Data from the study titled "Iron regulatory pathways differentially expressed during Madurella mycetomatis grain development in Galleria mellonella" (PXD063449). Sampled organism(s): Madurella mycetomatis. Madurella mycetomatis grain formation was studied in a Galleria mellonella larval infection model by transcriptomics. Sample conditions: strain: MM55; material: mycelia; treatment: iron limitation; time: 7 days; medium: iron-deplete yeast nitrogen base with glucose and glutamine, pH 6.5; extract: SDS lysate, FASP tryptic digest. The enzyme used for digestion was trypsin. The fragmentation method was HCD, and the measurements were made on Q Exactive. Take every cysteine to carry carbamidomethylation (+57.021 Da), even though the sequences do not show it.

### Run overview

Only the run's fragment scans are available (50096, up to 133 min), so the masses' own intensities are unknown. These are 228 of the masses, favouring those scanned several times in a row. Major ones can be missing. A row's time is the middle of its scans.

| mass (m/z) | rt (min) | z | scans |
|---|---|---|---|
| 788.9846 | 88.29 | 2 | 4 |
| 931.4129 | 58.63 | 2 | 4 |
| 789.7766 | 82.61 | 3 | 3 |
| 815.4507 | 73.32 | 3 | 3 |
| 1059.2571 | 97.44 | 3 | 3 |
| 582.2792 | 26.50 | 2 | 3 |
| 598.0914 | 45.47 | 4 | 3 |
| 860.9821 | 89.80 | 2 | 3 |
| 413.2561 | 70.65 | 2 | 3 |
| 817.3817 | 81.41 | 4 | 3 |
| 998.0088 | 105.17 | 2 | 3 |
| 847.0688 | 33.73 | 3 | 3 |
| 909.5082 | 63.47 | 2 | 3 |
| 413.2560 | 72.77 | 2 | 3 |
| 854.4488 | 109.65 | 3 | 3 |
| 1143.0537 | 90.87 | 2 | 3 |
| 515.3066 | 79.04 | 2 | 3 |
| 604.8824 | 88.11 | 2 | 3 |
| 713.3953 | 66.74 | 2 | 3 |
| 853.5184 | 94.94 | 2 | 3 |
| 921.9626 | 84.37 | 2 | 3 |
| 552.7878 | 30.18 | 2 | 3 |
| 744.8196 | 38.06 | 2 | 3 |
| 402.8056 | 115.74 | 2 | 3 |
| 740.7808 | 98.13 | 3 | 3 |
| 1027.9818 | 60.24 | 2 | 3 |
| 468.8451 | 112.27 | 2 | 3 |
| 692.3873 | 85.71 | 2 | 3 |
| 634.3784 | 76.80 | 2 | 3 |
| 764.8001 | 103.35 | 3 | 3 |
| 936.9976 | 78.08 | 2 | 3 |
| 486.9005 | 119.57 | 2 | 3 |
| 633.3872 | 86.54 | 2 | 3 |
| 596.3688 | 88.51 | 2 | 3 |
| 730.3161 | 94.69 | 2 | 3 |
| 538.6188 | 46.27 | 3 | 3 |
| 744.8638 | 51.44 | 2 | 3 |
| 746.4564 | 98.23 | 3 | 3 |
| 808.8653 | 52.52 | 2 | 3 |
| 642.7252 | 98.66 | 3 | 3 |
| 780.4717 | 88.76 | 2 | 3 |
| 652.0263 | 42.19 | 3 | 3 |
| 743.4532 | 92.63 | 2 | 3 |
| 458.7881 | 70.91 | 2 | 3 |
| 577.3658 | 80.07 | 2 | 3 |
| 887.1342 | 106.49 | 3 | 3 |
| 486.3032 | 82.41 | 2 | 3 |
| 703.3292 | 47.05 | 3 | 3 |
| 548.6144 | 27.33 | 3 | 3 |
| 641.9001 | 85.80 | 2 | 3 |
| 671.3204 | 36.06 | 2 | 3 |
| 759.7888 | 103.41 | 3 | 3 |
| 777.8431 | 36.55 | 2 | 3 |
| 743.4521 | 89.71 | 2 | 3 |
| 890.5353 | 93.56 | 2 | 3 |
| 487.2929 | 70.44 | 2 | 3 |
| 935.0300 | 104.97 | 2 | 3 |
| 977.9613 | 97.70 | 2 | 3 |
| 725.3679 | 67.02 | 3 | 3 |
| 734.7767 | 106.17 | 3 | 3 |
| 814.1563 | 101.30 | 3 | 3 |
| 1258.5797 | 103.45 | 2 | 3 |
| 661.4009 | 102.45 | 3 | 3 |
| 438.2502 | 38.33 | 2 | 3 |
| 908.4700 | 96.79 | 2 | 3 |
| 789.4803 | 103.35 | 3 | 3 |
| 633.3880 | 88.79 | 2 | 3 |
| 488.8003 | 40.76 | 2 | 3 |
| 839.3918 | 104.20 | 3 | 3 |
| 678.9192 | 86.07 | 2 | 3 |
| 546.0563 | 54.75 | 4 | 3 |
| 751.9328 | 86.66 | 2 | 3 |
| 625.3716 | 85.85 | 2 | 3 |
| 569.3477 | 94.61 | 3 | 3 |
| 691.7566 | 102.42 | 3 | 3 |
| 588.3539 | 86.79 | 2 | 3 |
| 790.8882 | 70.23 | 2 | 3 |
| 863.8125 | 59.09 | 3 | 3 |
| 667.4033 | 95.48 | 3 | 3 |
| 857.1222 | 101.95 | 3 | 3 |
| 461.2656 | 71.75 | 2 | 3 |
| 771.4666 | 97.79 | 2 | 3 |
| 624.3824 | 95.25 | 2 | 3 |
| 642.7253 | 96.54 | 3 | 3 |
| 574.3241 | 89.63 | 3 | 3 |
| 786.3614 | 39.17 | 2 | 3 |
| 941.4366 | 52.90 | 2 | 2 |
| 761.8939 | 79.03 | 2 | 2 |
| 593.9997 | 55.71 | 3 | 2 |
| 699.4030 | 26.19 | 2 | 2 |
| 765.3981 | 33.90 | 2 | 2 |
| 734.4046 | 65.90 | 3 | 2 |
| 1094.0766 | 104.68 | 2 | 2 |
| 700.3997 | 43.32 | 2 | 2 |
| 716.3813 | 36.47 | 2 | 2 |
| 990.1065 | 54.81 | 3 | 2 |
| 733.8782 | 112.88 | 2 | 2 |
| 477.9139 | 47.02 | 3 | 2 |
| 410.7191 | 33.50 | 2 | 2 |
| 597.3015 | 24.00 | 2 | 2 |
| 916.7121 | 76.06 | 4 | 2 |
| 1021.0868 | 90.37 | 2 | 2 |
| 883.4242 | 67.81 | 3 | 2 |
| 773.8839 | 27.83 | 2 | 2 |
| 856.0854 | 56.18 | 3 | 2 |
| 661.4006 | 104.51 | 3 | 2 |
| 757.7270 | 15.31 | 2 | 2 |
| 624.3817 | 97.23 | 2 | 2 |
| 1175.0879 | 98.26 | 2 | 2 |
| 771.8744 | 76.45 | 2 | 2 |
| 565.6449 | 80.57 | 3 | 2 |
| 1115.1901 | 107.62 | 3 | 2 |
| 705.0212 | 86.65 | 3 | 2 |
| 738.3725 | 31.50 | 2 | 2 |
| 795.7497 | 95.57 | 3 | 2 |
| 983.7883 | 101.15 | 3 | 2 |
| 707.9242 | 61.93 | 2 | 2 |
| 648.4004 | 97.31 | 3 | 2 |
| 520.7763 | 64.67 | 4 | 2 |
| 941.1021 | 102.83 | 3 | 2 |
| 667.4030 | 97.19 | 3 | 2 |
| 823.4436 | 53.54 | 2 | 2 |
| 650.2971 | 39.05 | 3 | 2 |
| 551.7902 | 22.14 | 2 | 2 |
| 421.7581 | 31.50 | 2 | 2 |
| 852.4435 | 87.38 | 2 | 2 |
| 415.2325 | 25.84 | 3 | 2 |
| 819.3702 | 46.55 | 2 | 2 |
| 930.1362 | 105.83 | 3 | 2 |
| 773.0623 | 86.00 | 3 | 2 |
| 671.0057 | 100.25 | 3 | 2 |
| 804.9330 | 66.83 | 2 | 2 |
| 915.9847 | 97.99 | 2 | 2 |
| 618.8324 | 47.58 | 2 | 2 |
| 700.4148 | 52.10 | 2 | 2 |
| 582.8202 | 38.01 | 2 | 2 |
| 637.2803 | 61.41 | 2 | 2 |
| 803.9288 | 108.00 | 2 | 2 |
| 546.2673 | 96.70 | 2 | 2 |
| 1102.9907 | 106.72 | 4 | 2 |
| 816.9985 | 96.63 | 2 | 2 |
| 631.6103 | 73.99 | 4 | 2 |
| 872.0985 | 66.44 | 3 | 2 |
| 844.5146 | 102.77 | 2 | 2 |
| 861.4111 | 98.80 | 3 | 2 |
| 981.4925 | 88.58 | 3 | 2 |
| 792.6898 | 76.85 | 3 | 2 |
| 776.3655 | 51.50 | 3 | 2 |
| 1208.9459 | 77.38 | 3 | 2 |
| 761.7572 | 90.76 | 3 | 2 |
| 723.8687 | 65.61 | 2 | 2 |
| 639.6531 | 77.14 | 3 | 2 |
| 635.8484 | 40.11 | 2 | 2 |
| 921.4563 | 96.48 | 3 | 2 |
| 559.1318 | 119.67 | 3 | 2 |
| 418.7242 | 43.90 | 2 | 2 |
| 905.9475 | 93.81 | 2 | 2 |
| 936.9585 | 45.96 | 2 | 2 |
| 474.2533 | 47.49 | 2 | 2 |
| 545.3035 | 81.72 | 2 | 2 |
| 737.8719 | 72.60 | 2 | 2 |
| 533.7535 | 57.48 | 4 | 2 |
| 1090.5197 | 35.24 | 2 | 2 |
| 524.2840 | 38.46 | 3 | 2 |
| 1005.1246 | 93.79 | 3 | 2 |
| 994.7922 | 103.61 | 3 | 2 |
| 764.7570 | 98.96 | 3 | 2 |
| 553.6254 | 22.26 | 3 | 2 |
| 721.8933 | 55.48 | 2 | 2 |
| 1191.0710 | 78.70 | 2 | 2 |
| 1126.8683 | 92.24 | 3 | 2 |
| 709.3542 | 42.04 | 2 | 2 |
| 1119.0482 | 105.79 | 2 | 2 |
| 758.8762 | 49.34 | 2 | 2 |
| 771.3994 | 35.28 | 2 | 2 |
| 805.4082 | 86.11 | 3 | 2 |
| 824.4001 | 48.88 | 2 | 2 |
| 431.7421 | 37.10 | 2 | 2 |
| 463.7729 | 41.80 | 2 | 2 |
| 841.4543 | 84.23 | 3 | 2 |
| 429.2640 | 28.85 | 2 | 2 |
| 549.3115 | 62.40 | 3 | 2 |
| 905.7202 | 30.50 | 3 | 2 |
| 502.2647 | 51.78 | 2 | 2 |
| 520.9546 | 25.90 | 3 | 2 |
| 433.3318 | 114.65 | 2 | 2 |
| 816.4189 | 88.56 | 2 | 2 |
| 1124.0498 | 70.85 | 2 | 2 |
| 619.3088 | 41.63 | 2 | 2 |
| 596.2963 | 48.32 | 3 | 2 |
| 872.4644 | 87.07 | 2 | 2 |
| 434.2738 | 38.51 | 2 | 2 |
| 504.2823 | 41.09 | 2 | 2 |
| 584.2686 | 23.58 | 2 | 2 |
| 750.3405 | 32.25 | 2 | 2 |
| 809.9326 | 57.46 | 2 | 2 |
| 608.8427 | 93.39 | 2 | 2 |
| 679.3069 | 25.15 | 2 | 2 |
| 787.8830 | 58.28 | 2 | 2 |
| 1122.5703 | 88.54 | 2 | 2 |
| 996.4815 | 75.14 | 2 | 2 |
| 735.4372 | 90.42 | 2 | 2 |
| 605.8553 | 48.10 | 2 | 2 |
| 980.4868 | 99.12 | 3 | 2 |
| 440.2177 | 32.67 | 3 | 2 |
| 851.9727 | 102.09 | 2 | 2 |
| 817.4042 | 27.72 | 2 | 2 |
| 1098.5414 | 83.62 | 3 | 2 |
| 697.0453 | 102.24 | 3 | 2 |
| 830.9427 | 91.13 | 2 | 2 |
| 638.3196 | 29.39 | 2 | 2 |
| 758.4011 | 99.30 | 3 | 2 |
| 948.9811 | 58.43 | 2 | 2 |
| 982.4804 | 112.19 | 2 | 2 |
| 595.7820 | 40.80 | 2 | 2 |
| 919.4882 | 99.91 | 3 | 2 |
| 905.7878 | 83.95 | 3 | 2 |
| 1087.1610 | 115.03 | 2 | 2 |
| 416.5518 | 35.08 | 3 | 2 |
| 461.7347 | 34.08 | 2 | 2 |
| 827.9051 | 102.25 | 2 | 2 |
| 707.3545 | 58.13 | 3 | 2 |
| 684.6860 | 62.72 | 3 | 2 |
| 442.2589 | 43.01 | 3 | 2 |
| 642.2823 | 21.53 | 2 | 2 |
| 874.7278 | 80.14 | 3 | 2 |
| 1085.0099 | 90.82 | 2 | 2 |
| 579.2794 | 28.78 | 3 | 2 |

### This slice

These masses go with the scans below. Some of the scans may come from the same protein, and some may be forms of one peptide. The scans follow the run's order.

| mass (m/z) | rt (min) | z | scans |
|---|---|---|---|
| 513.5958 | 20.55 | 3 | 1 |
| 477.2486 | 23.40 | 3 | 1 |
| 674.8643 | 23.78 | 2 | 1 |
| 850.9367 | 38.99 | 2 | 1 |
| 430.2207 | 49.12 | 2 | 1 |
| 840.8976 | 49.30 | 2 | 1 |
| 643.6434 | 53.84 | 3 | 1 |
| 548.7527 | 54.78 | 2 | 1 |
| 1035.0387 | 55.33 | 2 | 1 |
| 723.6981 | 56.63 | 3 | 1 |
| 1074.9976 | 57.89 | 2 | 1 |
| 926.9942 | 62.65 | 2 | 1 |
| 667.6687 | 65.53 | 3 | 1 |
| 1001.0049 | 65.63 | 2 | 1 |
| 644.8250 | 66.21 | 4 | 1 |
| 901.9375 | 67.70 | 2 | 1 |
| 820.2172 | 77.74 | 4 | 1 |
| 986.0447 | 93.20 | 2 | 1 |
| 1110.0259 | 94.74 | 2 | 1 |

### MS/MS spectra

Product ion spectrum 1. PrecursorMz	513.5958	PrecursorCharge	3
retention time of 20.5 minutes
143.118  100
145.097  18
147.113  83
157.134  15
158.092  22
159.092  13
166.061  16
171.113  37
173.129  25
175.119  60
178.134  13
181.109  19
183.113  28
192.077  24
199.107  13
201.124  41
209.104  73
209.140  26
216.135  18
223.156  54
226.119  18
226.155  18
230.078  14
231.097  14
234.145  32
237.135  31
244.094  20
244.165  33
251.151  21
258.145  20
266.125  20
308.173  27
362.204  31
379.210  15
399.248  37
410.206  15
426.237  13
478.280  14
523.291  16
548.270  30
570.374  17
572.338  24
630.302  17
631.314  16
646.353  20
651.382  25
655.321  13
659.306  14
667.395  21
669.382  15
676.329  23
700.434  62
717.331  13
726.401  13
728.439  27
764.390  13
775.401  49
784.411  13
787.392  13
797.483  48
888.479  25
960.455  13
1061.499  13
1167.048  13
Best candidate: GIAHVTFHQADGASK
Est. probability: 99%
Alternatives: -
Protein: mRNA export protein mlo3 (MMYC01_205711, A0A175W2A7)
Matched peaks:
143.118  100 a2
145.097  18 n/a
147.113  83 y1
157.134  15 n/a
158.092  22 n/a
159.092  13 n/a
166.061  16 n/a
171.113  37 b2
173.129  25 n/a
175.119  60 n/a
178.134  13 n/a
181.109  19 n/a
183.113  28 n/a
192.077  24 n/a
199.107  13 n/a
201.124  41 n/a
209.104  73 n/a
209.140  26 n/a
216.135  18 y2-H2O
223.156  54 n/a
226.119  18 n/a
226.155  18 n/a
230.078  14 n/a
231.097  14 n/a
234.145  32 y2
237.135  31 n/a
244.094  20 int. ADG
244.165  33 n/a
251.151  21 n/a
258.145  20 n/a
266.125  20 y6-NH3 2+
308.173  27 int. AHV
362.204  31 y4
379.210  15 b4
399.248  37 n/a
410.206  15 n/a
426.237  13 n/a
478.280  14 b5
523.291  16 n/a
548.270  30 y6
570.374  17 n/a
572.338  24 n/a
630.302  17 n/a
631.314  16 n/a
646.353  20 n/a
651.382  25 n/a
655.321  13 n/a
659.306  14 y7-NH3
667.395  21 n/a
669.382  15 n/a
676.329  23 y7
700.434  62 n/a
717.331  13 n/a
726.401  13 b7
728.439  27 n/a
764.390  13 n/a
775.401  49 n/a
784.411  13 n/a
787.392  13 n/a
797.483  48 n/a
888.479  25 n/a
960.455  13 y9
1061.499  13 y10
1167.048  13 n/a

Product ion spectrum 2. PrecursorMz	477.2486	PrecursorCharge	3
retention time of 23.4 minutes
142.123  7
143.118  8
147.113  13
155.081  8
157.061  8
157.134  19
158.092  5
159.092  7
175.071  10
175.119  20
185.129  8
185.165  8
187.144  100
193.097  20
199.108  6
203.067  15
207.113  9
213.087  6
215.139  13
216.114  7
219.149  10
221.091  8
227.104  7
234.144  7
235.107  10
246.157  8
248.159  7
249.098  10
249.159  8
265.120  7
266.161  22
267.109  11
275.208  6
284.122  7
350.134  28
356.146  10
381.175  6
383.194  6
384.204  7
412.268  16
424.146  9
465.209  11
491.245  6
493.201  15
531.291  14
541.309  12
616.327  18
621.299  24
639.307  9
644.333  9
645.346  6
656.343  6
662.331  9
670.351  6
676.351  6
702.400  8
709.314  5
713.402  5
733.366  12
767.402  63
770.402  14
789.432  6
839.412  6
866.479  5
Best candidate: TLSDFVPEEHKK
Est. probability: 99%
Alternatives: -
Protein: Small ribosomal subunit protein uS5m (MMYC01_200946, A0A175WEG1)
Matched peaks:
142.123  7 n/a
143.118  8 n/a
147.113  13 y1
155.081  8 n/a
157.061  8 n/a
157.134  19 n/a
158.092  5 n/a
159.092  7 n/a
175.071  10 n/a
175.119  20 n/a
185.129  8 n/a
185.165  8 n/a
187.144  100 a2
193.097  20 n/a
199.108  6 n/a
203.067  15 n/a
207.113  9 n/a
213.087  6 n/a
215.139  13 b2
216.114  7 n/a
219.149  10 n/a
221.091  8 n/a
227.104  7 n/a
234.144  7 n/a
235.107  10 n/a
246.157  8 n/a
248.159  7 n/a
249.098  10 n/a
249.159  8 n/a
265.120  7 n/a
266.161  22 n/a
267.109  11 n/a
275.208  6 y2
284.122  7 n/a
350.134  28 int. SDF
356.146  10 int. PEE
381.175  6 n/a
383.194  6 n/a
384.204  7 y6 2+
412.268  16 y3
424.146  9 n/a
465.209  11 n/a
491.245  6 n/a
493.201  15 int. PEEH
531.291  14 n/a
541.309  12 y4
616.327  18 n/a
621.299  24 int. PEEHK
639.307  9 n/a
644.333  9 n/a
645.346  6 n/a
656.343  6 n/a
662.331  9 n/a
670.351  6 y5
676.351  6 n/a
702.400  8 n/a
709.314  5 n/a
713.402  5 n/a
733.366  12 n/a
767.402  63 y6
770.402  14 n/a
789.432  6 n/a
839.412  6 n/a
866.479  5 y7

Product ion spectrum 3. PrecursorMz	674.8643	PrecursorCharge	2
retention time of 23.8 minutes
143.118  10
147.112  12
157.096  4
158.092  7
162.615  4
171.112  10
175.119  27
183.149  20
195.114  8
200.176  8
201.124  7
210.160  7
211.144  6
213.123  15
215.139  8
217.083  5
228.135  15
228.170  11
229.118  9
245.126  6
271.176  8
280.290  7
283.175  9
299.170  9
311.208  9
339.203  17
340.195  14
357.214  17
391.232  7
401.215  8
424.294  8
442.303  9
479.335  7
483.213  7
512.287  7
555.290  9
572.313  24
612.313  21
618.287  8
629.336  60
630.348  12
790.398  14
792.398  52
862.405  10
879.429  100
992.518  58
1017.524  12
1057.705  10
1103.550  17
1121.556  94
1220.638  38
Best candidate: KVEISYGPGGVSR
Est. probability: 99%
Alternatives: -
Protein: mRNA export protein mlo3 (MMYC01_205711, A0A175W2A7)
Matched peaks:
143.118  10 n/a
147.112  12 n/a
157.096  4 int. GV
158.092  7 y1-NH3
162.615  4 n/a
171.112  10 n/a
175.119  27 y1
183.149  20 n/a
195.114  8 n/a
200.176  8 a2
201.124  7 int. IS
210.160  7 b2-H2O
211.144  6 b2-NH3
213.123  15 n/a
215.139  8 n/a
217.083  5 n/a
228.135  15 n/a
228.170  11 b2
229.118  9 int. VE
245.126  6 y2-NH3
271.176  8 n/a
280.290  7 n/a
283.175  9 n/a
299.170  9 n/a
311.208  9 n/a
339.203  17 b3-H2O
340.195  14 n/a
357.214  17 b3
391.232  7 n/a
401.215  8 y4-NH3
424.294  8 n/a
442.303  9 n/a
479.335  7 n/a
483.213  7 n/a
512.287  7 n/a
555.290  9 y6-NH3
572.313  24 y6
612.313  21 y7-NH3
618.287  8 n/a
629.336  60 y7
630.348  12 n/a
790.398  14 n/a
792.398  52 y8
862.405  10 y9-NH3
879.429  100 y9
992.518  58 y10
1017.524  12 n/a
1057.705  10 n/a
1103.550  17 y11-H2O
1121.556  94 y11
1220.638  38 n/a

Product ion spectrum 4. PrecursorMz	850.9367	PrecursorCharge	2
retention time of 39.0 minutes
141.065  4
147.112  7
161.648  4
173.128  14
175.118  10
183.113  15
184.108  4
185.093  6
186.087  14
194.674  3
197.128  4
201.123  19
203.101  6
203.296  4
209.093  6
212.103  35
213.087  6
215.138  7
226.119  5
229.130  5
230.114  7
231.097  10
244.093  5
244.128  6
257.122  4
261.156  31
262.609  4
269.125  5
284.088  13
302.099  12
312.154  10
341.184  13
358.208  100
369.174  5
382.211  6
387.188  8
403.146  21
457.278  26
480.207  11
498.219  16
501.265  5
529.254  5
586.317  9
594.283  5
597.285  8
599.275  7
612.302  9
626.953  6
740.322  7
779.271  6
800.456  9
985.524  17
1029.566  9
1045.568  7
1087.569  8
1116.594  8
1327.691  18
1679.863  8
Best candidate: VTEGDLTGQTIEVPNK
Est. probability: 99%
Alternatives: -
Protein: Transcription elongation factor SPT5 (MMYC01_202567, A0A175W4K2)
Matched peaks:
141.065  4 n/a
147.112  7 y1
161.648  4 n/a
173.128  14 a2
175.118  10 n/a
183.113  15 b2-H2O
184.108  4 int. PN-CO
185.093  6 n/a
186.087  14 int. GQ
194.674  3 n/a
197.128  4 int. VP
201.123  19 b2
203.101  6 int. TE-CO
203.296  4 n/a
209.093  6 n/a
212.103  35 int. PN
213.087  6 int. TE-H2O
215.138  7 int. LT
226.119  5 n/a
229.130  5 n/a
230.114  7 int. QT
231.097  10 int. TE
244.093  5 n/a
244.128  6 y2-NH3
257.122  4 n/a
261.156  31 y2
262.609  4 n/a
269.125  5 n/a
284.088  13 int. EGD-H2O
302.099  12 int. EGD
312.154  10 b3-H2O
341.184  13 y3-NH3
358.208  100 y3
369.174  5 b4-H2O
382.211  6 n/a
387.188  8 b4
403.146  21 int. TEGD
457.278  26 y4
480.207  11 n/a
498.219  16 n/a
501.265  5 n/a
529.254  5 n/a
586.317  9 y5
594.283  5 n/a
597.285  8 b6-H2O
599.275  7 n/a
612.302  9 n/a
626.953  6 n/a
740.322  7 n/a
779.271  6 n/a
800.456  9 y7
985.524  17 y9
1029.566  9 n/a
1045.568  7 n/a
1087.569  8 n/a
1116.594  8 n/a
1327.691  18 n/a
1679.863  8 n/a

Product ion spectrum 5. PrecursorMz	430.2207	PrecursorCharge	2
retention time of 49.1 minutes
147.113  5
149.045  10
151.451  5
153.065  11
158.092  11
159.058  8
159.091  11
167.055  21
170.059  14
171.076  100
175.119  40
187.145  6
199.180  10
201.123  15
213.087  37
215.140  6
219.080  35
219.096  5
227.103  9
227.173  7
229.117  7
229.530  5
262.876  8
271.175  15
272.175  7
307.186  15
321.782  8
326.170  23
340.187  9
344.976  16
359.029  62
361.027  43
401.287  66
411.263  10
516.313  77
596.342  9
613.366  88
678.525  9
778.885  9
Best candidate: DMPDLLR
Est. probability: 75%
Alternatives: -
Protein: Transcription elongation factor SPT5 (MMYC01_202567, A0A175W4K2), if the peptide is right
Matched peaks:
147.113  5 n/a
149.045  10 n/a
151.451  5 n/a
153.065  11 n/a
158.092  11 y1-NH3
159.058  8 n/a
159.091  11 n/a
167.055  21 n/a
170.059  14 n/a
171.076  100 n/a
175.119  40 y1
187.145  6 n/a
199.180  10 n/a
201.123  15 int. DL-CO
213.087  37 int. PD
215.140  6 n/a
219.080  35 a2
219.096  5 n/a
227.103  9 n/a
227.173  7 n/a
229.117  7 int. DL
229.530  5 n/a
262.876  8 n/a
271.175  15 y2-NH3
272.175  7 n/a
307.186  15 y5 2+
321.782  8 n/a
326.170  23 int. PDL
340.187  9 n/a
344.976  16 n/a
359.029  62 n/a
361.027  43 n/a
401.287  66 y3
411.263  10 n/a
516.313  77 y4
596.342  9 y5-NH3
613.366  88 y5
678.525  9 n/a
778.885  9 n/a

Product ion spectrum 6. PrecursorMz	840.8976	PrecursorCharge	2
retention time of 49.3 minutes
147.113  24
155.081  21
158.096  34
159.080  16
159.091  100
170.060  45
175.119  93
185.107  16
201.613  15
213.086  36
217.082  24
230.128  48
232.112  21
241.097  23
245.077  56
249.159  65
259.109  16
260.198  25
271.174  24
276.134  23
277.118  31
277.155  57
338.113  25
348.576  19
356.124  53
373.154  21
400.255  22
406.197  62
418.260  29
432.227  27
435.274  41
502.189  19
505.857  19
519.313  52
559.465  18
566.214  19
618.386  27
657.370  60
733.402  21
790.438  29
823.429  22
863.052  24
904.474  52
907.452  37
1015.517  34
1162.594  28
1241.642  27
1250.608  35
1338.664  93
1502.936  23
Best candidate: WADEFQNGDVTGTLK
Est. probability: 99%
Alternatives: -
Protein: Small ribosomal subunit protein uS5m (MMYC01_200946, A0A175WEG1)
Matched peaks:
147.113  24 y1
155.081  21 n/a
158.096  34 n/a
159.080  16 n/a
159.091  100 Imm-W
170.060  45 n/a
175.119  93 n/a
185.107  16 n/a
201.613  15 n/a
213.086  36 n/a
217.082  24 n/a
230.128  48 a2
232.112  21 n/a
241.097  23 n/a
245.077  56 n/a
249.159  65 n/a
259.109  16 n/a
260.198  25 y2
271.174  24 n/a
276.134  23 n/a
277.118  31 n/a
277.155  57 n/a
338.113  25 n/a
348.576  19 n/a
356.124  53 n/a
373.154  21 b3
400.255  22 y4-H2O
406.197  62 n/a
418.260  29 y4
432.227  27 n/a
435.274  41 n/a
502.189  19 b4
505.857  19 n/a
519.313  52 y5
559.465  18 n/a
566.214  19 n/a
618.386  27 y6
657.370  60 n/a
733.402  21 y7
790.438  29 y8
823.429  22 n/a
863.052  24 n/a
904.474  52 y9
907.452  37 n/a
1015.517  34 y10-NH3
1162.594  28 y11-NH3
1241.642  27 n/a
1250.608  35 n/a
1338.664  93 n/a
1502.936  23 n/a

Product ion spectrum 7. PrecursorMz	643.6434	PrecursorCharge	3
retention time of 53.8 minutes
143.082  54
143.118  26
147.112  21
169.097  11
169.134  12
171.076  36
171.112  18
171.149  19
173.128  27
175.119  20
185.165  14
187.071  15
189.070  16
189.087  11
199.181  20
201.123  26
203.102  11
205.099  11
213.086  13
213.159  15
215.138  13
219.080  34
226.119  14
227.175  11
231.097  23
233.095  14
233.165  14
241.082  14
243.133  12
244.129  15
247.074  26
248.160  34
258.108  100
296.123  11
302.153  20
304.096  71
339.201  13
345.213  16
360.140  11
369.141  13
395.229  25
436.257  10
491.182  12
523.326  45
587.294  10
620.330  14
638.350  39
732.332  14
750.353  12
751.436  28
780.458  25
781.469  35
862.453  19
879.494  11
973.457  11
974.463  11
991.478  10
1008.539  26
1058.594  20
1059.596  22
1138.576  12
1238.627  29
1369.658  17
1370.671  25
Best candidate: AADMGLMTEEQIDKFTK picked at isotope +1
Est. probability: 99%
Alternatives: -
Protein: Small ribosomal subunit protein uS5m (MMYC01_200946, A0A175WEG1)
Matched peaks:
143.082  54 b2
143.118  26 n/a
147.112  21 y1
169.097  11 n/a
169.134  12 n/a
171.076  36 n/a
171.112  18 n/a
171.149  19 n/a
173.128  27 n/a
175.119  20 n/a
185.165  14 n/a
187.071  15 n/a
189.070  16 n/a
189.087  11 n/a
199.181  20 n/a
201.123  26 n/a
203.102  11 n/a
205.099  11 n/a
213.086  13 n/a
213.159  15 n/a
215.138  13 n/a
219.080  34 n/a
226.119  14 n/a
227.175  11 n/a
231.097  23 n/a
233.095  14 n/a
233.165  14 n/a
241.082  14 n/a
243.133  12 n/a
244.129  15 n/a
247.074  26 n/a
248.160  34 y2
258.108  100 b3
296.123  11 n/a
302.153  20 int. MGL
304.096  71 int. DMG
339.201  13 n/a
345.213  16 n/a
360.140  11 int. TEE
369.141  13 n/a
395.229  25 y3
436.257  10 n/a
491.182  12 int. MTEE
523.326  45 y4
587.294  10 n/a
620.330  14 n/a
638.350  39 y5
732.332  14 n/a
750.353  12 n/a
751.436  28 y6
780.458  25 n/a
781.469  35 n/a
862.453  19 n/a
879.494  11 y7
973.457  11 n/a
974.463  11 n/a
991.478  10 n/a
1008.539  26 y8
1058.594  20 n/a
1059.596  22 n/a
1138.576  12 n/a
1238.627  29 y10
1369.658  17 y11
1370.671  25 y11 iso1

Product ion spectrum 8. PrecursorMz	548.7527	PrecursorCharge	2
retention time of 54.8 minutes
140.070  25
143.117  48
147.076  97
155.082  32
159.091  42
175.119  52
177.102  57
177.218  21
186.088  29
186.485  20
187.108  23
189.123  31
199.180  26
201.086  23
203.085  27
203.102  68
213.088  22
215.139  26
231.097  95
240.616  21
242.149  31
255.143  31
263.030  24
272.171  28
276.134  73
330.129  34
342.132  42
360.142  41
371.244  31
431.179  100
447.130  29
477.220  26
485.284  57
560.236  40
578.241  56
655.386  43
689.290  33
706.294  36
Best candidate: none found

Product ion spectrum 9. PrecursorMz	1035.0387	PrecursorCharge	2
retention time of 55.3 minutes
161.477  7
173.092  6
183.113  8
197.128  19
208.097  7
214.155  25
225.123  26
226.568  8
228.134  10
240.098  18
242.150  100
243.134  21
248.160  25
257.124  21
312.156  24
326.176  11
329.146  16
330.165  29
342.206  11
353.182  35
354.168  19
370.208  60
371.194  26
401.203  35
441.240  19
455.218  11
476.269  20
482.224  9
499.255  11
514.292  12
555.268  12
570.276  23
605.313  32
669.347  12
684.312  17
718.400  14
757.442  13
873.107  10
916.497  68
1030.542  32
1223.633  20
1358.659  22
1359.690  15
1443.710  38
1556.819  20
Best candidate: IQQLEVNDVNPTLEEVTK
Est. probability: 98%
Alternatives: -
Protein: Transcription elongation factor SPT5 (MMYC01_202567, A0A175W4K2)
Matched peaks:
161.477  7 n/a
173.092  6 n/a
183.113  8 n/a
197.128  19 n/a
208.097  7 n/a
214.155  25 a2
225.123  26 b2-NH3
226.568  8 n/a
228.134  10 n/a
240.098  18 n/a
242.150  100 b2
243.134  21 int. LE
248.160  25 y2
257.124  21 int. QQ
312.156  24 int. EVT-H2O
326.176  11 n/a
329.146  16 int. VND
330.165  29 int. EVT
342.206  11 n/a
353.182  35 b3-NH3
354.168  19 n/a
370.208  60 b3
371.194  26 int. QLE
401.203  35 n/a
441.240  19 n/a
455.218  11 n/a
476.269  20 y4
482.224  9 n/a
499.255  11 n/a
514.292  12 n/a
555.268  12 n/a
570.276  23 int. PTLEE
605.313  32 y5
669.347  12 int. PTLEEV
684.312  17 n/a
718.400  14 y6
757.442  13 n/a
873.107  10 n/a
916.497  68 y8
1030.542  32 y9
1223.633  20 n/a
1358.659  22 n/a
1359.690  15 n/a
1443.710  38 n/a
1556.819  20 n/a

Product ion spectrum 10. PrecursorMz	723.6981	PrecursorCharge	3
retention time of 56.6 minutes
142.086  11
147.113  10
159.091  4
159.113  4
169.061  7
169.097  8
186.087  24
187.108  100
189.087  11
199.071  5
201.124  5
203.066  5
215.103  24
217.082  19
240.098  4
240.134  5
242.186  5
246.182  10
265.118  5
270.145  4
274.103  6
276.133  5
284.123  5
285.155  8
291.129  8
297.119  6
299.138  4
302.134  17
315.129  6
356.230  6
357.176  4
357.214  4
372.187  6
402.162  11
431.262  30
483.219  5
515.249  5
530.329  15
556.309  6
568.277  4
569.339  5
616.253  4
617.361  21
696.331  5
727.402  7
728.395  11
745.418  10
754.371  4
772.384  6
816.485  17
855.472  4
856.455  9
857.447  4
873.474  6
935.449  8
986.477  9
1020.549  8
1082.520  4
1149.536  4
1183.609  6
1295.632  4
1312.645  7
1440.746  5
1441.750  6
Best candidate: DVSEGQIKEYFQQSVGQVK
Est. probability: 99%
Alternatives: -
Protein: mRNA export protein mlo3 (MMYC01_205711, A0A175W2A7)
Matched peaks:
142.086  11 n/a
147.113  10 y1
159.091  4 n/a
159.113  4 n/a
169.061  7 n/a
169.097  8 n/a
186.087  24 int. GQ
187.108  100 a2
189.087  11 int. SE-CO
199.071  5 int. SE-H2O
201.124  5 n/a
203.066  5 n/a
215.103  24 b2
217.082  19 int. SE
240.098  4 n/a
240.134  5 n/a
242.186  5 int. IK
246.182  10 y2
265.118  5 n/a
270.145  4 n/a
274.103  6 int. SEG
276.133  5 int. FQ
284.123  5 b3-H2O
285.155  8 int. VGQ
291.129  8 n/a
297.119  6 int. EGQ-H2O
299.138  4 n/a
302.134  17 b3
315.129  6 int. EGQ
356.230  6 y3-H2O
357.176  4 n/a
357.214  4 y3-NH3
372.187  6 int. QSVG
402.162  11 int. SEGQ
431.262  30 y4
483.219  5 n/a
515.249  5 n/a
530.329  15 y5
556.309  6 n/a
568.277  4 int. KEYF
569.339  5 n/a
616.253  4 b6
617.361  21 y6
696.331  5 n/a
727.402  7 y7-H2O
728.395  11 y7-NH3
745.418  10 y7
754.371  4 n/a
772.384  6 n/a
816.485  17 n/a
855.472  4 y8-H2O
856.455  9 y8-NH3
857.447  4 b8
873.474  6 y8
935.449  8 n/a
986.477  9 b9
1020.549  8 y9
1082.520  4 n/a
1149.536  4 b10
1183.609  6 y10
1295.632  4 y11-NH3
1312.645  7 y11
1440.746  5 y12
1441.750  6 y12 iso1

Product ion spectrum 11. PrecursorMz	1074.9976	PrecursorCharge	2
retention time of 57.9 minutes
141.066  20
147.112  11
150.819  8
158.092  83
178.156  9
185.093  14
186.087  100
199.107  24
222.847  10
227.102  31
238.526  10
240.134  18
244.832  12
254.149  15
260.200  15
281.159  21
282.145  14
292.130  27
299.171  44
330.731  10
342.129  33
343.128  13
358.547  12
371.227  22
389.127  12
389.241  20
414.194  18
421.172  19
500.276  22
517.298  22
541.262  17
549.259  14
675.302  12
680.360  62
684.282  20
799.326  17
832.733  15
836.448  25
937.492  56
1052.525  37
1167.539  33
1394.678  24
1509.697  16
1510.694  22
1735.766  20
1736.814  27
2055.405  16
Best candidate: NAIDPEDGGLDDTGVYQELK
Est. probability: 99%
Alternatives: -
Protein: Small ribosomal subunit protein uS5m (MMYC01_200946, A0A175WEG1)
Matched peaks:
141.066  20 n/a
147.112  11 y1
150.819  8 n/a
158.092  83 a2
178.156  9 n/a
185.093  14 n/a
186.087  100 b2
199.107  24 int. PE-CO
222.847  10 n/a
227.102  31 int. PE
238.526  10 n/a
240.134  18 n/a
244.832  12 n/a
254.149  15 n/a
260.200  15 y2
281.159  21 b3-H2O
282.145  14 b3-NH3
292.130  27 int. YQ
299.171  44 b3
330.731  10 n/a
342.129  33 int. DPE
343.128  13 n/a
358.547  12 n/a
371.227  22 y3-H2O
389.127  12 int. DDTG
389.241  20 y3
414.194  18 b4
421.172  19 int. YQE
500.276  22 y4-NH3
517.298  22 y4
541.262  17 n/a
549.259  14 n/a
675.302  12 n/a
680.360  62 y5
684.282  20 n/a
799.326  17 n/a
832.733  15 n/a
836.448  25 y7
937.492  56 y8
1052.525  37 y9
1167.539  33 y10
1394.678  24 y13
1509.697  16 y14
1510.694  22 y14 iso1
1735.766  20 n/a
1736.814  27 n/a
2055.405  16 n/a

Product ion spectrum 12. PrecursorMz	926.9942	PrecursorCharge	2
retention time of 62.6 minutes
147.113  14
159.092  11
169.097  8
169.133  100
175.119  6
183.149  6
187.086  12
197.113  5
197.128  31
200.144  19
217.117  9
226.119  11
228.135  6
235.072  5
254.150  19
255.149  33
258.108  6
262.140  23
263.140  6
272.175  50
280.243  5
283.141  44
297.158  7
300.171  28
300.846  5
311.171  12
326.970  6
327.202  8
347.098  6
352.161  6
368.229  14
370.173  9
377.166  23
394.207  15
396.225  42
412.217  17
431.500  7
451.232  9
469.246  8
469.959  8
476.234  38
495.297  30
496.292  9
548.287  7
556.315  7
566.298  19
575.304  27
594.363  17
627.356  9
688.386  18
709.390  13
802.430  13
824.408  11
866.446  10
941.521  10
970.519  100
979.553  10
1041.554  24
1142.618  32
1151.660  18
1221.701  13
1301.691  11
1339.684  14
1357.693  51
Best candidate: WLPVGGTTAPANLVVDDK
Est. probability: 99%
Alternatives: -
Protein: Signal peptidase complex subunit 1 (MMYC01_203708, A0A175W7D9)
Matched peaks:
147.113  14 y1
159.092  11 Imm-W
169.097  8 int. AP
169.133  100 int. PV-CO
175.119  6 n/a
183.149  6 n/a
187.086  12 n/a
197.113  5 n/a
197.128  31 int. PV
200.144  19 n/a
217.117  9 n/a
226.119  11 n/a
228.135  6 int. NL
235.072  5 n/a
254.150  19 int. PVG
255.149  33 n/a
258.108  6 n/a
262.140  23 y2
263.140  6 n/a
272.175  50 a2
280.243  5 n/a
283.141  44 int. PAN
297.158  7 n/a
300.171  28 b2
300.846  5 n/a
311.171  12 int. PVGG
326.970  6 n/a
327.202  8 int. NLV
347.098  6 n/a
352.161  6 n/a
368.229  14 n/a
370.173  9 n/a
377.166  23 y3
394.207  15 n/a
396.225  42 int. PANL
412.217  17 int. PVGGT
431.500  7 n/a
451.232  9 n/a
469.246  8 n/a
469.959  8 n/a
476.234  38 y4
495.297  30 n/a
496.292  9 b4
548.287  7 n/a
556.315  7 n/a
566.298  19 n/a
575.304  27 y5
594.363  17 int. PANLVV
627.356  9 n/a
688.386  18 y6
709.390  13 n/a
802.430  13 y7
824.408  11 n/a
866.446  10 n/a
941.521  10 n/a
970.519  100 y9
979.553  10 n/a
1041.554  24 y10
1142.618  32 n/a
1151.660  18 n/a
1221.701  13 n/a
1301.691  11 n/a
1339.684  14 y14-H2O
1357.693  51 y14

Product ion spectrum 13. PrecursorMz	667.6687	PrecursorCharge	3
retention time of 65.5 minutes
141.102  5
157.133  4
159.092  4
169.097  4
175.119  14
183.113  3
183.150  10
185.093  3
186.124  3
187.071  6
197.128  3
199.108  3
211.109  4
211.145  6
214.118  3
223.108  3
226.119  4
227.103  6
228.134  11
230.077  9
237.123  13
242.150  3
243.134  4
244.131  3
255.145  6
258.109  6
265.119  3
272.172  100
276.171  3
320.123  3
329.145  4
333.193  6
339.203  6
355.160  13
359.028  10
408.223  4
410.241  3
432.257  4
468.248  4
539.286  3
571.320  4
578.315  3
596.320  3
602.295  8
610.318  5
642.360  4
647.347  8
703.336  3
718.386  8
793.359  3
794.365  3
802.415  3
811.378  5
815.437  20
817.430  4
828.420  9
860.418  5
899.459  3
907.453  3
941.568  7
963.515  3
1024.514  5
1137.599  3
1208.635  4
Best candidate: YSPEQLAALEAGEAAIDPR
Est. probability: 90%
Alternatives: -
Protein: Small ribosomal subunit protein uS5m (MMYC01_200946, A0A175WEG1)
Matched peaks:
141.102  5 n/a
157.133  4 n/a
159.092  4 n/a
169.097  4 n/a
175.119  14 y1
183.113  3 n/a
183.150  10 n/a
185.093  3 n/a
186.124  3 n/a
187.071  6 n/a
197.128  3 n/a
199.108  3 n/a
211.109  4 n/a
211.145  6 n/a
214.118  3 n/a
223.108  3 a2
226.119  4 n/a
227.103  6 n/a
228.134  11 n/a
230.077  9 n/a
237.123  13 n/a
242.150  3 n/a
243.134  4 n/a
244.131  3 n/a
255.145  6 y2-NH3
258.109  6 int. EAG
265.119  3 n/a
272.172  100 y2
276.171  3 n/a
320.123  3 n/a
329.145  4 int. AGEA
333.193  6 n/a
339.203  6 n/a
355.160  13 int. PEQ
359.028  10 n/a
408.223  4 n/a
410.241  3 n/a
432.257  4 n/a
468.248  4 int. PEQL
539.286  3 int. PEQLA
571.320  4 y5
578.315  3 n/a
596.320  3 n/a
602.295  8 n/a
610.318  5 int. PEQLAA
642.360  4 y6
647.347  8 n/a
703.336  3 n/a
718.386  8 n/a
793.359  3 n/a
794.365  3 n/a
802.415  3 n/a
811.378  5 n/a
815.437  20 n/a
817.430  4 n/a
828.420  9 y8
860.418  5 b8
899.459  3 y9
907.453  3 n/a
941.568  7 n/a
963.515  3 n/a
1024.514  5 n/a
1137.599  3 n/a
1208.635  4 n/a

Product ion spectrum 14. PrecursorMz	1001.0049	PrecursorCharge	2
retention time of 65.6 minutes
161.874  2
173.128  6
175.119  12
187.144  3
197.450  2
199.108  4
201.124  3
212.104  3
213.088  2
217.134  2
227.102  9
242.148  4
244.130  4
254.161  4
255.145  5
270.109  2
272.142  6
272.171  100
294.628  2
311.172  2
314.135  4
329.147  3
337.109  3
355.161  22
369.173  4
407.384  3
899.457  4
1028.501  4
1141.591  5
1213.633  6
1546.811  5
The same neutral mass as scan 13, in a different charge state and at about the same time. The peaks in common include scan 13's y1, y2 and y9.
Best candidate: YSPEQLAALEAGEAAIDPR
Est. probability: 90%
Alternatives: -
Protein: Small ribosomal subunit protein uS5m (MMYC01_200946, A0A175WEG1)
Matched peaks:
161.874  2 n/a
173.128  6 n/a
175.119  12 y1
187.144  3 n/a
197.450  2 n/a
199.108  4 int. PE-CO
201.124  3 n/a
212.104  3 n/a
213.088  2 int. DP
217.134  2 n/a
227.102  9 int. PE
242.148  4 int. QL
244.130  4 n/a
254.161  4 y2-H2O
255.145  5 y2-NH3
270.109  2 n/a
272.142  6 n/a
272.171  100 y2
294.628  2 n/a
311.172  2 n/a
314.135  4 int. SPE
329.147  3 int. AGEA
337.109  3 n/a
355.161  22 int. PEQ
369.173  4 n/a
407.384  3 n/a
899.457  4 y9
1028.501  4 y10
1141.591  5 y11
1213.633  6 n/a
1546.811  5 n/a

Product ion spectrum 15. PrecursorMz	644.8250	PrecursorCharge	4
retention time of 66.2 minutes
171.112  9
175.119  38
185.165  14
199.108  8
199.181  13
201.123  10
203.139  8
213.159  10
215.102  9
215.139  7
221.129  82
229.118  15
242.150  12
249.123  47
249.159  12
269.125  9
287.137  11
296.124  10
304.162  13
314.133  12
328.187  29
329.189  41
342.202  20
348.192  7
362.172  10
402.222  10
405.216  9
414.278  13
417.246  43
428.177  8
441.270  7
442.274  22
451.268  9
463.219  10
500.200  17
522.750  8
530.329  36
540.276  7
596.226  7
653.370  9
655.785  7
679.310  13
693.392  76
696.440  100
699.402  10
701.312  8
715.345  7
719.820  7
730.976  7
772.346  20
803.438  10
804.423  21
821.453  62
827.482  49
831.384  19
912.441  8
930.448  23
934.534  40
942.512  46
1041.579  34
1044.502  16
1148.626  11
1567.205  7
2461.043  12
Best candidate: TKKDGDDAVGGPTDADVLQYILER
Est. probability: 99%
Alternatives: -
Protein: Small ribosomal subunit protein uS5m (MMYC01_200946, A0A175WEG1)
Matched peaks:
171.112  9 b3-NH3 2+
175.119  38 y1
185.165  14 n/a
199.108  8 n/a
199.181  13 n/a
201.123  10 n/a
203.139  8 n/a
213.159  10 n/a
215.102  9 n/a
215.139  7 n/a
221.129  82 n/a
229.118  15 n/a
242.150  12 n/a
249.123  47 n/a
249.159  12 n/a
269.125  9 n/a
287.137  11 y2-NH3
296.124  10 int. PTD-H2O
304.162  13 y2
314.133  12 int. PTD
328.187  29 int. DVL
329.189  41 n/a
342.202  20 n/a
348.192  7 n/a
362.172  10 n/a
402.222  10 y6-H2O 2+
405.216  9 n/a
414.278  13 n/a
417.246  43 y3
428.177  8 n/a
441.270  7 n/a
442.274  22 n/a
451.268  9 n/a
463.219  10 n/a
500.200  17 int. PTDAD
522.750  8 b11 2+
530.329  36 y4
540.276  7 n/a
596.226  7 n/a
653.370  9 n/a
655.785  7 n/a
679.310  13 b14 2+
693.392  76 y5
696.440  100 n/a
699.402  10 n/a
701.312  8 n/a
715.345  7 n/a
719.820  7 n/a
730.976  7 n/a
772.346  20 b16 2+
803.438  10 y6-H2O
804.423  21 y6-NH3
821.453  62 y6
827.482  49 n/a
831.384  19 b8
912.441  8 b9-H2O
930.448  23 b9
934.534  40 y7
942.512  46 n/a
1041.579  34 n/a
1044.502  16 b11
1148.626  11 y9
1567.205  7 n/a
2461.043  12 n/a

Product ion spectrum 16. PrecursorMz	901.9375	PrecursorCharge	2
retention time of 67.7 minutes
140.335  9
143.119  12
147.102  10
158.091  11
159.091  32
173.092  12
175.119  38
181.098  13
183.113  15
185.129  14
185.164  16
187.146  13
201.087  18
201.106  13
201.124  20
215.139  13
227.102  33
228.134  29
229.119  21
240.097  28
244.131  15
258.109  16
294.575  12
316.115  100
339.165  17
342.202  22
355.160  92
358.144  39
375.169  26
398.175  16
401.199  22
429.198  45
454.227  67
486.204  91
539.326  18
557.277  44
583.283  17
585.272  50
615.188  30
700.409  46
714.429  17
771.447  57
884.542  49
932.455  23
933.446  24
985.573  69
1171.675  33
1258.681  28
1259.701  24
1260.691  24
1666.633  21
Best candidate: QGEDDSWTLANLGAAVR
Est. probability: 90%
Alternatives: -
Protein: Nucleoporin NUP192 (MMYC01_202449, A0A175W9S9)
Matched peaks:
140.335  9 n/a
143.119  12 n/a
147.102  10 n/a
158.091  11 a2
159.091  32 Imm-W
173.092  12 n/a
175.119  38 y1
181.098  13 n/a
183.113  15 n/a
185.129  14 n/a
185.164  16 n/a
187.146  13 n/a
201.087  18 n/a
201.106  13 n/a
201.124  20 n/a
215.139  13 n/a
227.102  33 n/a
228.134  29 n/a
229.119  21 n/a
240.097  28 n/a
244.131  15 n/a
258.109  16 n/a
294.575  12 n/a
316.115  100 n/a
339.165  17 n/a
342.202  22 n/a
355.160  92 n/a
358.144  39 n/a
375.169  26 int. SWT
398.175  16 n/a
401.199  22 n/a
429.198  45 n/a
454.227  67 n/a
486.204  91 n/a
539.326  18 n/a
557.277  44 n/a
583.283  17 n/a
585.272  50 n/a
615.188  30 b6-NH3
700.409  46 y7
714.429  17 n/a
771.447  57 y8
884.542  49 y9
932.455  23 n/a
933.446  24 n/a
985.573  69 y10
1171.675  33 y11
1258.681  28 y12
1259.701  24 n/a
1260.691  24 n/a
1666.633  21 n/a

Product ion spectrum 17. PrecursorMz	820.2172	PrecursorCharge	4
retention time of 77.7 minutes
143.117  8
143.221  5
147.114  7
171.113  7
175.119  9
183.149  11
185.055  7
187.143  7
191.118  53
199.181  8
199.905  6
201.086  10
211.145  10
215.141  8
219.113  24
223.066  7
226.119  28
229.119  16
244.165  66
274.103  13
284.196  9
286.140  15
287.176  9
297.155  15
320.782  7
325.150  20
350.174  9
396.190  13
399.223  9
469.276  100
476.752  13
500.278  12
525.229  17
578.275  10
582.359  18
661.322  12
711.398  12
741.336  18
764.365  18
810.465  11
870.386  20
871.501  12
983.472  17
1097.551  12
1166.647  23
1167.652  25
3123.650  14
Best candidate: AFSTLN(deam)GLLIDNKPVKVEVVVASADLIPQPK picked at isotope +1
Est. probability: 50%
Alternatives: AFSTLNGLLIDN(deam)KPVKVEVVVASADLIPQPK picked at isotope +1, probability 10%
Protein: mRNA export protein mlo3 (MMYC01_205711, A0A175W2A7), if the peptide is right
Matched peaks for the first candidate:
143.117  8 n/a
143.221  5 n/a
147.114  7 y1
171.113  7 n/a
175.119  9 n/a
183.149  11 n/a
185.055  7 n/a
187.143  7 n/a
191.118  53 a2
199.181  8 n/a
199.905  6 n/a
201.086  10 n/a
211.145  10 n/a
215.141  8 n/a
219.113  24 b2
223.066  7 n/a
226.119  28 n/a
229.119  16 n/a
244.165  66 y2
274.103  13 int. SAD
284.196  9 int. GLL
286.140  15 int. LN(deam)G
287.176  9 n/a
297.155  15 n/a
320.782  7 n/a
325.150  20 n/a
350.174  9 n/a
396.190  13 n/a
399.223  9 int. LN(deam)GL
469.276  100 y4
476.752  13 n/a
500.278  12 n/a
525.229  17 n/a
578.275  10 n/a
582.359  18 y5
661.322  12 n/a
711.398  12 n/a
741.336  18 n/a
764.365  18 n/a
810.465  11 y7
870.386  20 n/a
871.501  12 n/a
983.472  17 n/a
1097.551  12 n/a
1166.647  23 n/a
1167.652  25 n/a
3123.650  14 n/a

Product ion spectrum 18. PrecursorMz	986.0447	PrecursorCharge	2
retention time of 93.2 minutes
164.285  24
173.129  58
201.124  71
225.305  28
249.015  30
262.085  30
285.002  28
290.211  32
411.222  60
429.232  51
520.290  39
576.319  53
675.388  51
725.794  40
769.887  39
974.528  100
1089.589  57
Best candidate: SLLDLVQLDPTTVGCIVK
Est. probability: 90%
Alternatives: -
Protein: Transcription elongation factor SPT5 (MMYC01_202567, A0A175W4K2)
Matched peaks:
164.285  24 n/a
173.129  58 a2
201.124  71 b2
225.305  28 n/a
249.015  30 n/a
262.085  30 n/a
285.002  28 n/a
290.211  32 n/a
411.222  60 b4-H2O
429.232  51 b4
520.290  39 n/a
576.319  53 y5
675.388  51 y6
725.794  40 n/a
769.887  39 n/a
974.528  100 y9
1089.589  57 n/a

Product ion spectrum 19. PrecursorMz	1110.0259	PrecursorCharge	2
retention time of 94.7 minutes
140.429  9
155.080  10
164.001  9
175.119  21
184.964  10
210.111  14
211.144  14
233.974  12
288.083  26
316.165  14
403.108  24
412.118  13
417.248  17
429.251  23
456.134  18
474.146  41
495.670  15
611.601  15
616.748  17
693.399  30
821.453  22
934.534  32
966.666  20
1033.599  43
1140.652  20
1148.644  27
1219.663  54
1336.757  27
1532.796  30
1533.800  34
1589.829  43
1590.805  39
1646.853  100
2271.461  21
Relative to scan 15, the neutral mass is about 357.23 Da lighter. The peaks in common include scan 15's y1, y3, y5, y6, y7 and y9. Shifted by that mass: that scan's b8 to 474.146 (b5 here).
Best candidate: DGDDAVGGPTDADVLQYILER
Est. probability: 99%
Alternatives: -
Protein: Small ribosomal subunit protein uS5m (MMYC01_200946, A0A175WEG1)
Matched peaks:
140.429  9 n/a
155.080  10 int. GP
164.001  9 n/a
175.119  21 y1
184.964  10 n/a
210.111  14 n/a
211.144  14 n/a
233.974  12 n/a
288.083  26 b3
316.165  14 n/a
403.108  24 b4
412.118  13 n/a
417.248  17 y3
429.251  23 n/a
456.134  18 b5-H2O
474.146  41 b5
495.670  15 n/a
611.601  15 n/a
616.748  17 n/a
693.399  30 y5
821.453  22 y6
934.534  32 y7
966.666  20 n/a
1033.599  43 y8
1140.652  20 n/a
1148.644  27 y9
1219.663  54 y10
1336.757  27 n/a
1532.796  30 y13
1533.800  34 y13 iso1
1589.829  43 y14
1590.805  39 n/a
1646.853  100 y15
2271.461  21 n/a

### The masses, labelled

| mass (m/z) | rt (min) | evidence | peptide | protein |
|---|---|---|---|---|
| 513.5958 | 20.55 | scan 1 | GIAHVTFHQADGASK | mRNA export protein mlo3 (A0A175W2A7) |
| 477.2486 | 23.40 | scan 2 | TLSDFVPEEHKK | Small ribosomal subunit protein uS5m (A0A175WEG1) |
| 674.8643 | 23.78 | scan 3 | KVEISYGPGGVSR | mRNA export protein mlo3 (A0A175W2A7) |
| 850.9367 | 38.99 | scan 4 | VTEGDLTGQTIEVPNK | Transcription elongation factor SPT5 (A0A175W4K2) |
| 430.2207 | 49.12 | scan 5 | DMPDLLR (uncertain) | Transcription elongation factor SPT5 (A0A175W4K2), if the peptide is right |
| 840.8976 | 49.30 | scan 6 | WADEFQNGDVTGTLK | Small ribosomal subunit protein uS5m (A0A175WEG1) |
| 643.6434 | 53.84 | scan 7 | AADMGLMTEEQIDKFTK picked at isotope +1 | Small ribosomal subunit protein uS5m (A0A175WEG1) |
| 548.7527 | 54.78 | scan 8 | unknown | - |
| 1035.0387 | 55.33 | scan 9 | IQQLEVNDVNPTLEEVTK | Transcription elongation factor SPT5 (A0A175W4K2) |
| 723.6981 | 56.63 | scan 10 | DVSEGQIKEYFQQSVGQVK | mRNA export protein mlo3 (A0A175W2A7) |
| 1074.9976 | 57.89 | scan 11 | NAIDPEDGGLDDTGVYQELK | Small ribosomal subunit protein uS5m (A0A175WEG1) |
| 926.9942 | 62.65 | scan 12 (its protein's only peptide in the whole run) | WLPVGGTTAPANLVVDDK | Signal peptidase complex subunit 1 (A0A175W7D9) (rests on one peptide) |
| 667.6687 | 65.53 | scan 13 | YSPEQLAALEAGEAAIDPR | Small ribosomal subunit protein uS5m (A0A175WEG1) |
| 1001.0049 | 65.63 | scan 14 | YSPEQLAALEAGEAAIDPR | Small ribosomal subunit protein uS5m (A0A175WEG1) |
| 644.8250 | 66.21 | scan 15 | TKKDGDDAVGGPTDADVLQYILER | Small ribosomal subunit protein uS5m (A0A175WEG1) |
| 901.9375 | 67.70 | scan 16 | QGEDDSWTLANLGAAVR | Nucleoporin NUP192 (A0A175W9S9) |
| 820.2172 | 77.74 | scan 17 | AFSTLN(deam)GLLIDNKPVKVEVVVASADLIPQPK picked at isotope +1 (uncertain) | mRNA export protein mlo3 (A0A175W2A7), if the peptide is right |
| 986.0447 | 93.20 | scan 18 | SLLDLVQLDPTTVGCIVK | Transcription elongation factor SPT5 (A0A175W4K2) |
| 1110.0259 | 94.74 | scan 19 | DGDDAVGGPTDADVLQYILER | Small ribosomal subunit protein uS5m (A0A175WEG1) |

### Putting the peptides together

- Scans 1, 3 and 10: 3 peptides of mRNA export protein mlo3 (MMYC01_205711, A0A175W2A7). These scans cover residues 70-116 of its 239 residues. Scan 17 may belong here too.
- Scans 2, 6, 7, 11, 13, 14, 15 and 19: 7 peptides of Small ribosomal subunit protein uS5m (MMYC01_200946, A0A175WEG1). These scans cover residues 60-76, 94-112, 169-195, 226-249 and 280-299 of its 476 residues.
- Scans 4, 9 and 18: 3 peptides of Transcription elongation factor SPT5 (MMYC01_202567, A0A175W4K2). These scans cover residues 424-441, 503-518 and 587-604 of its 1054 residues. Scan 5 may belong here too.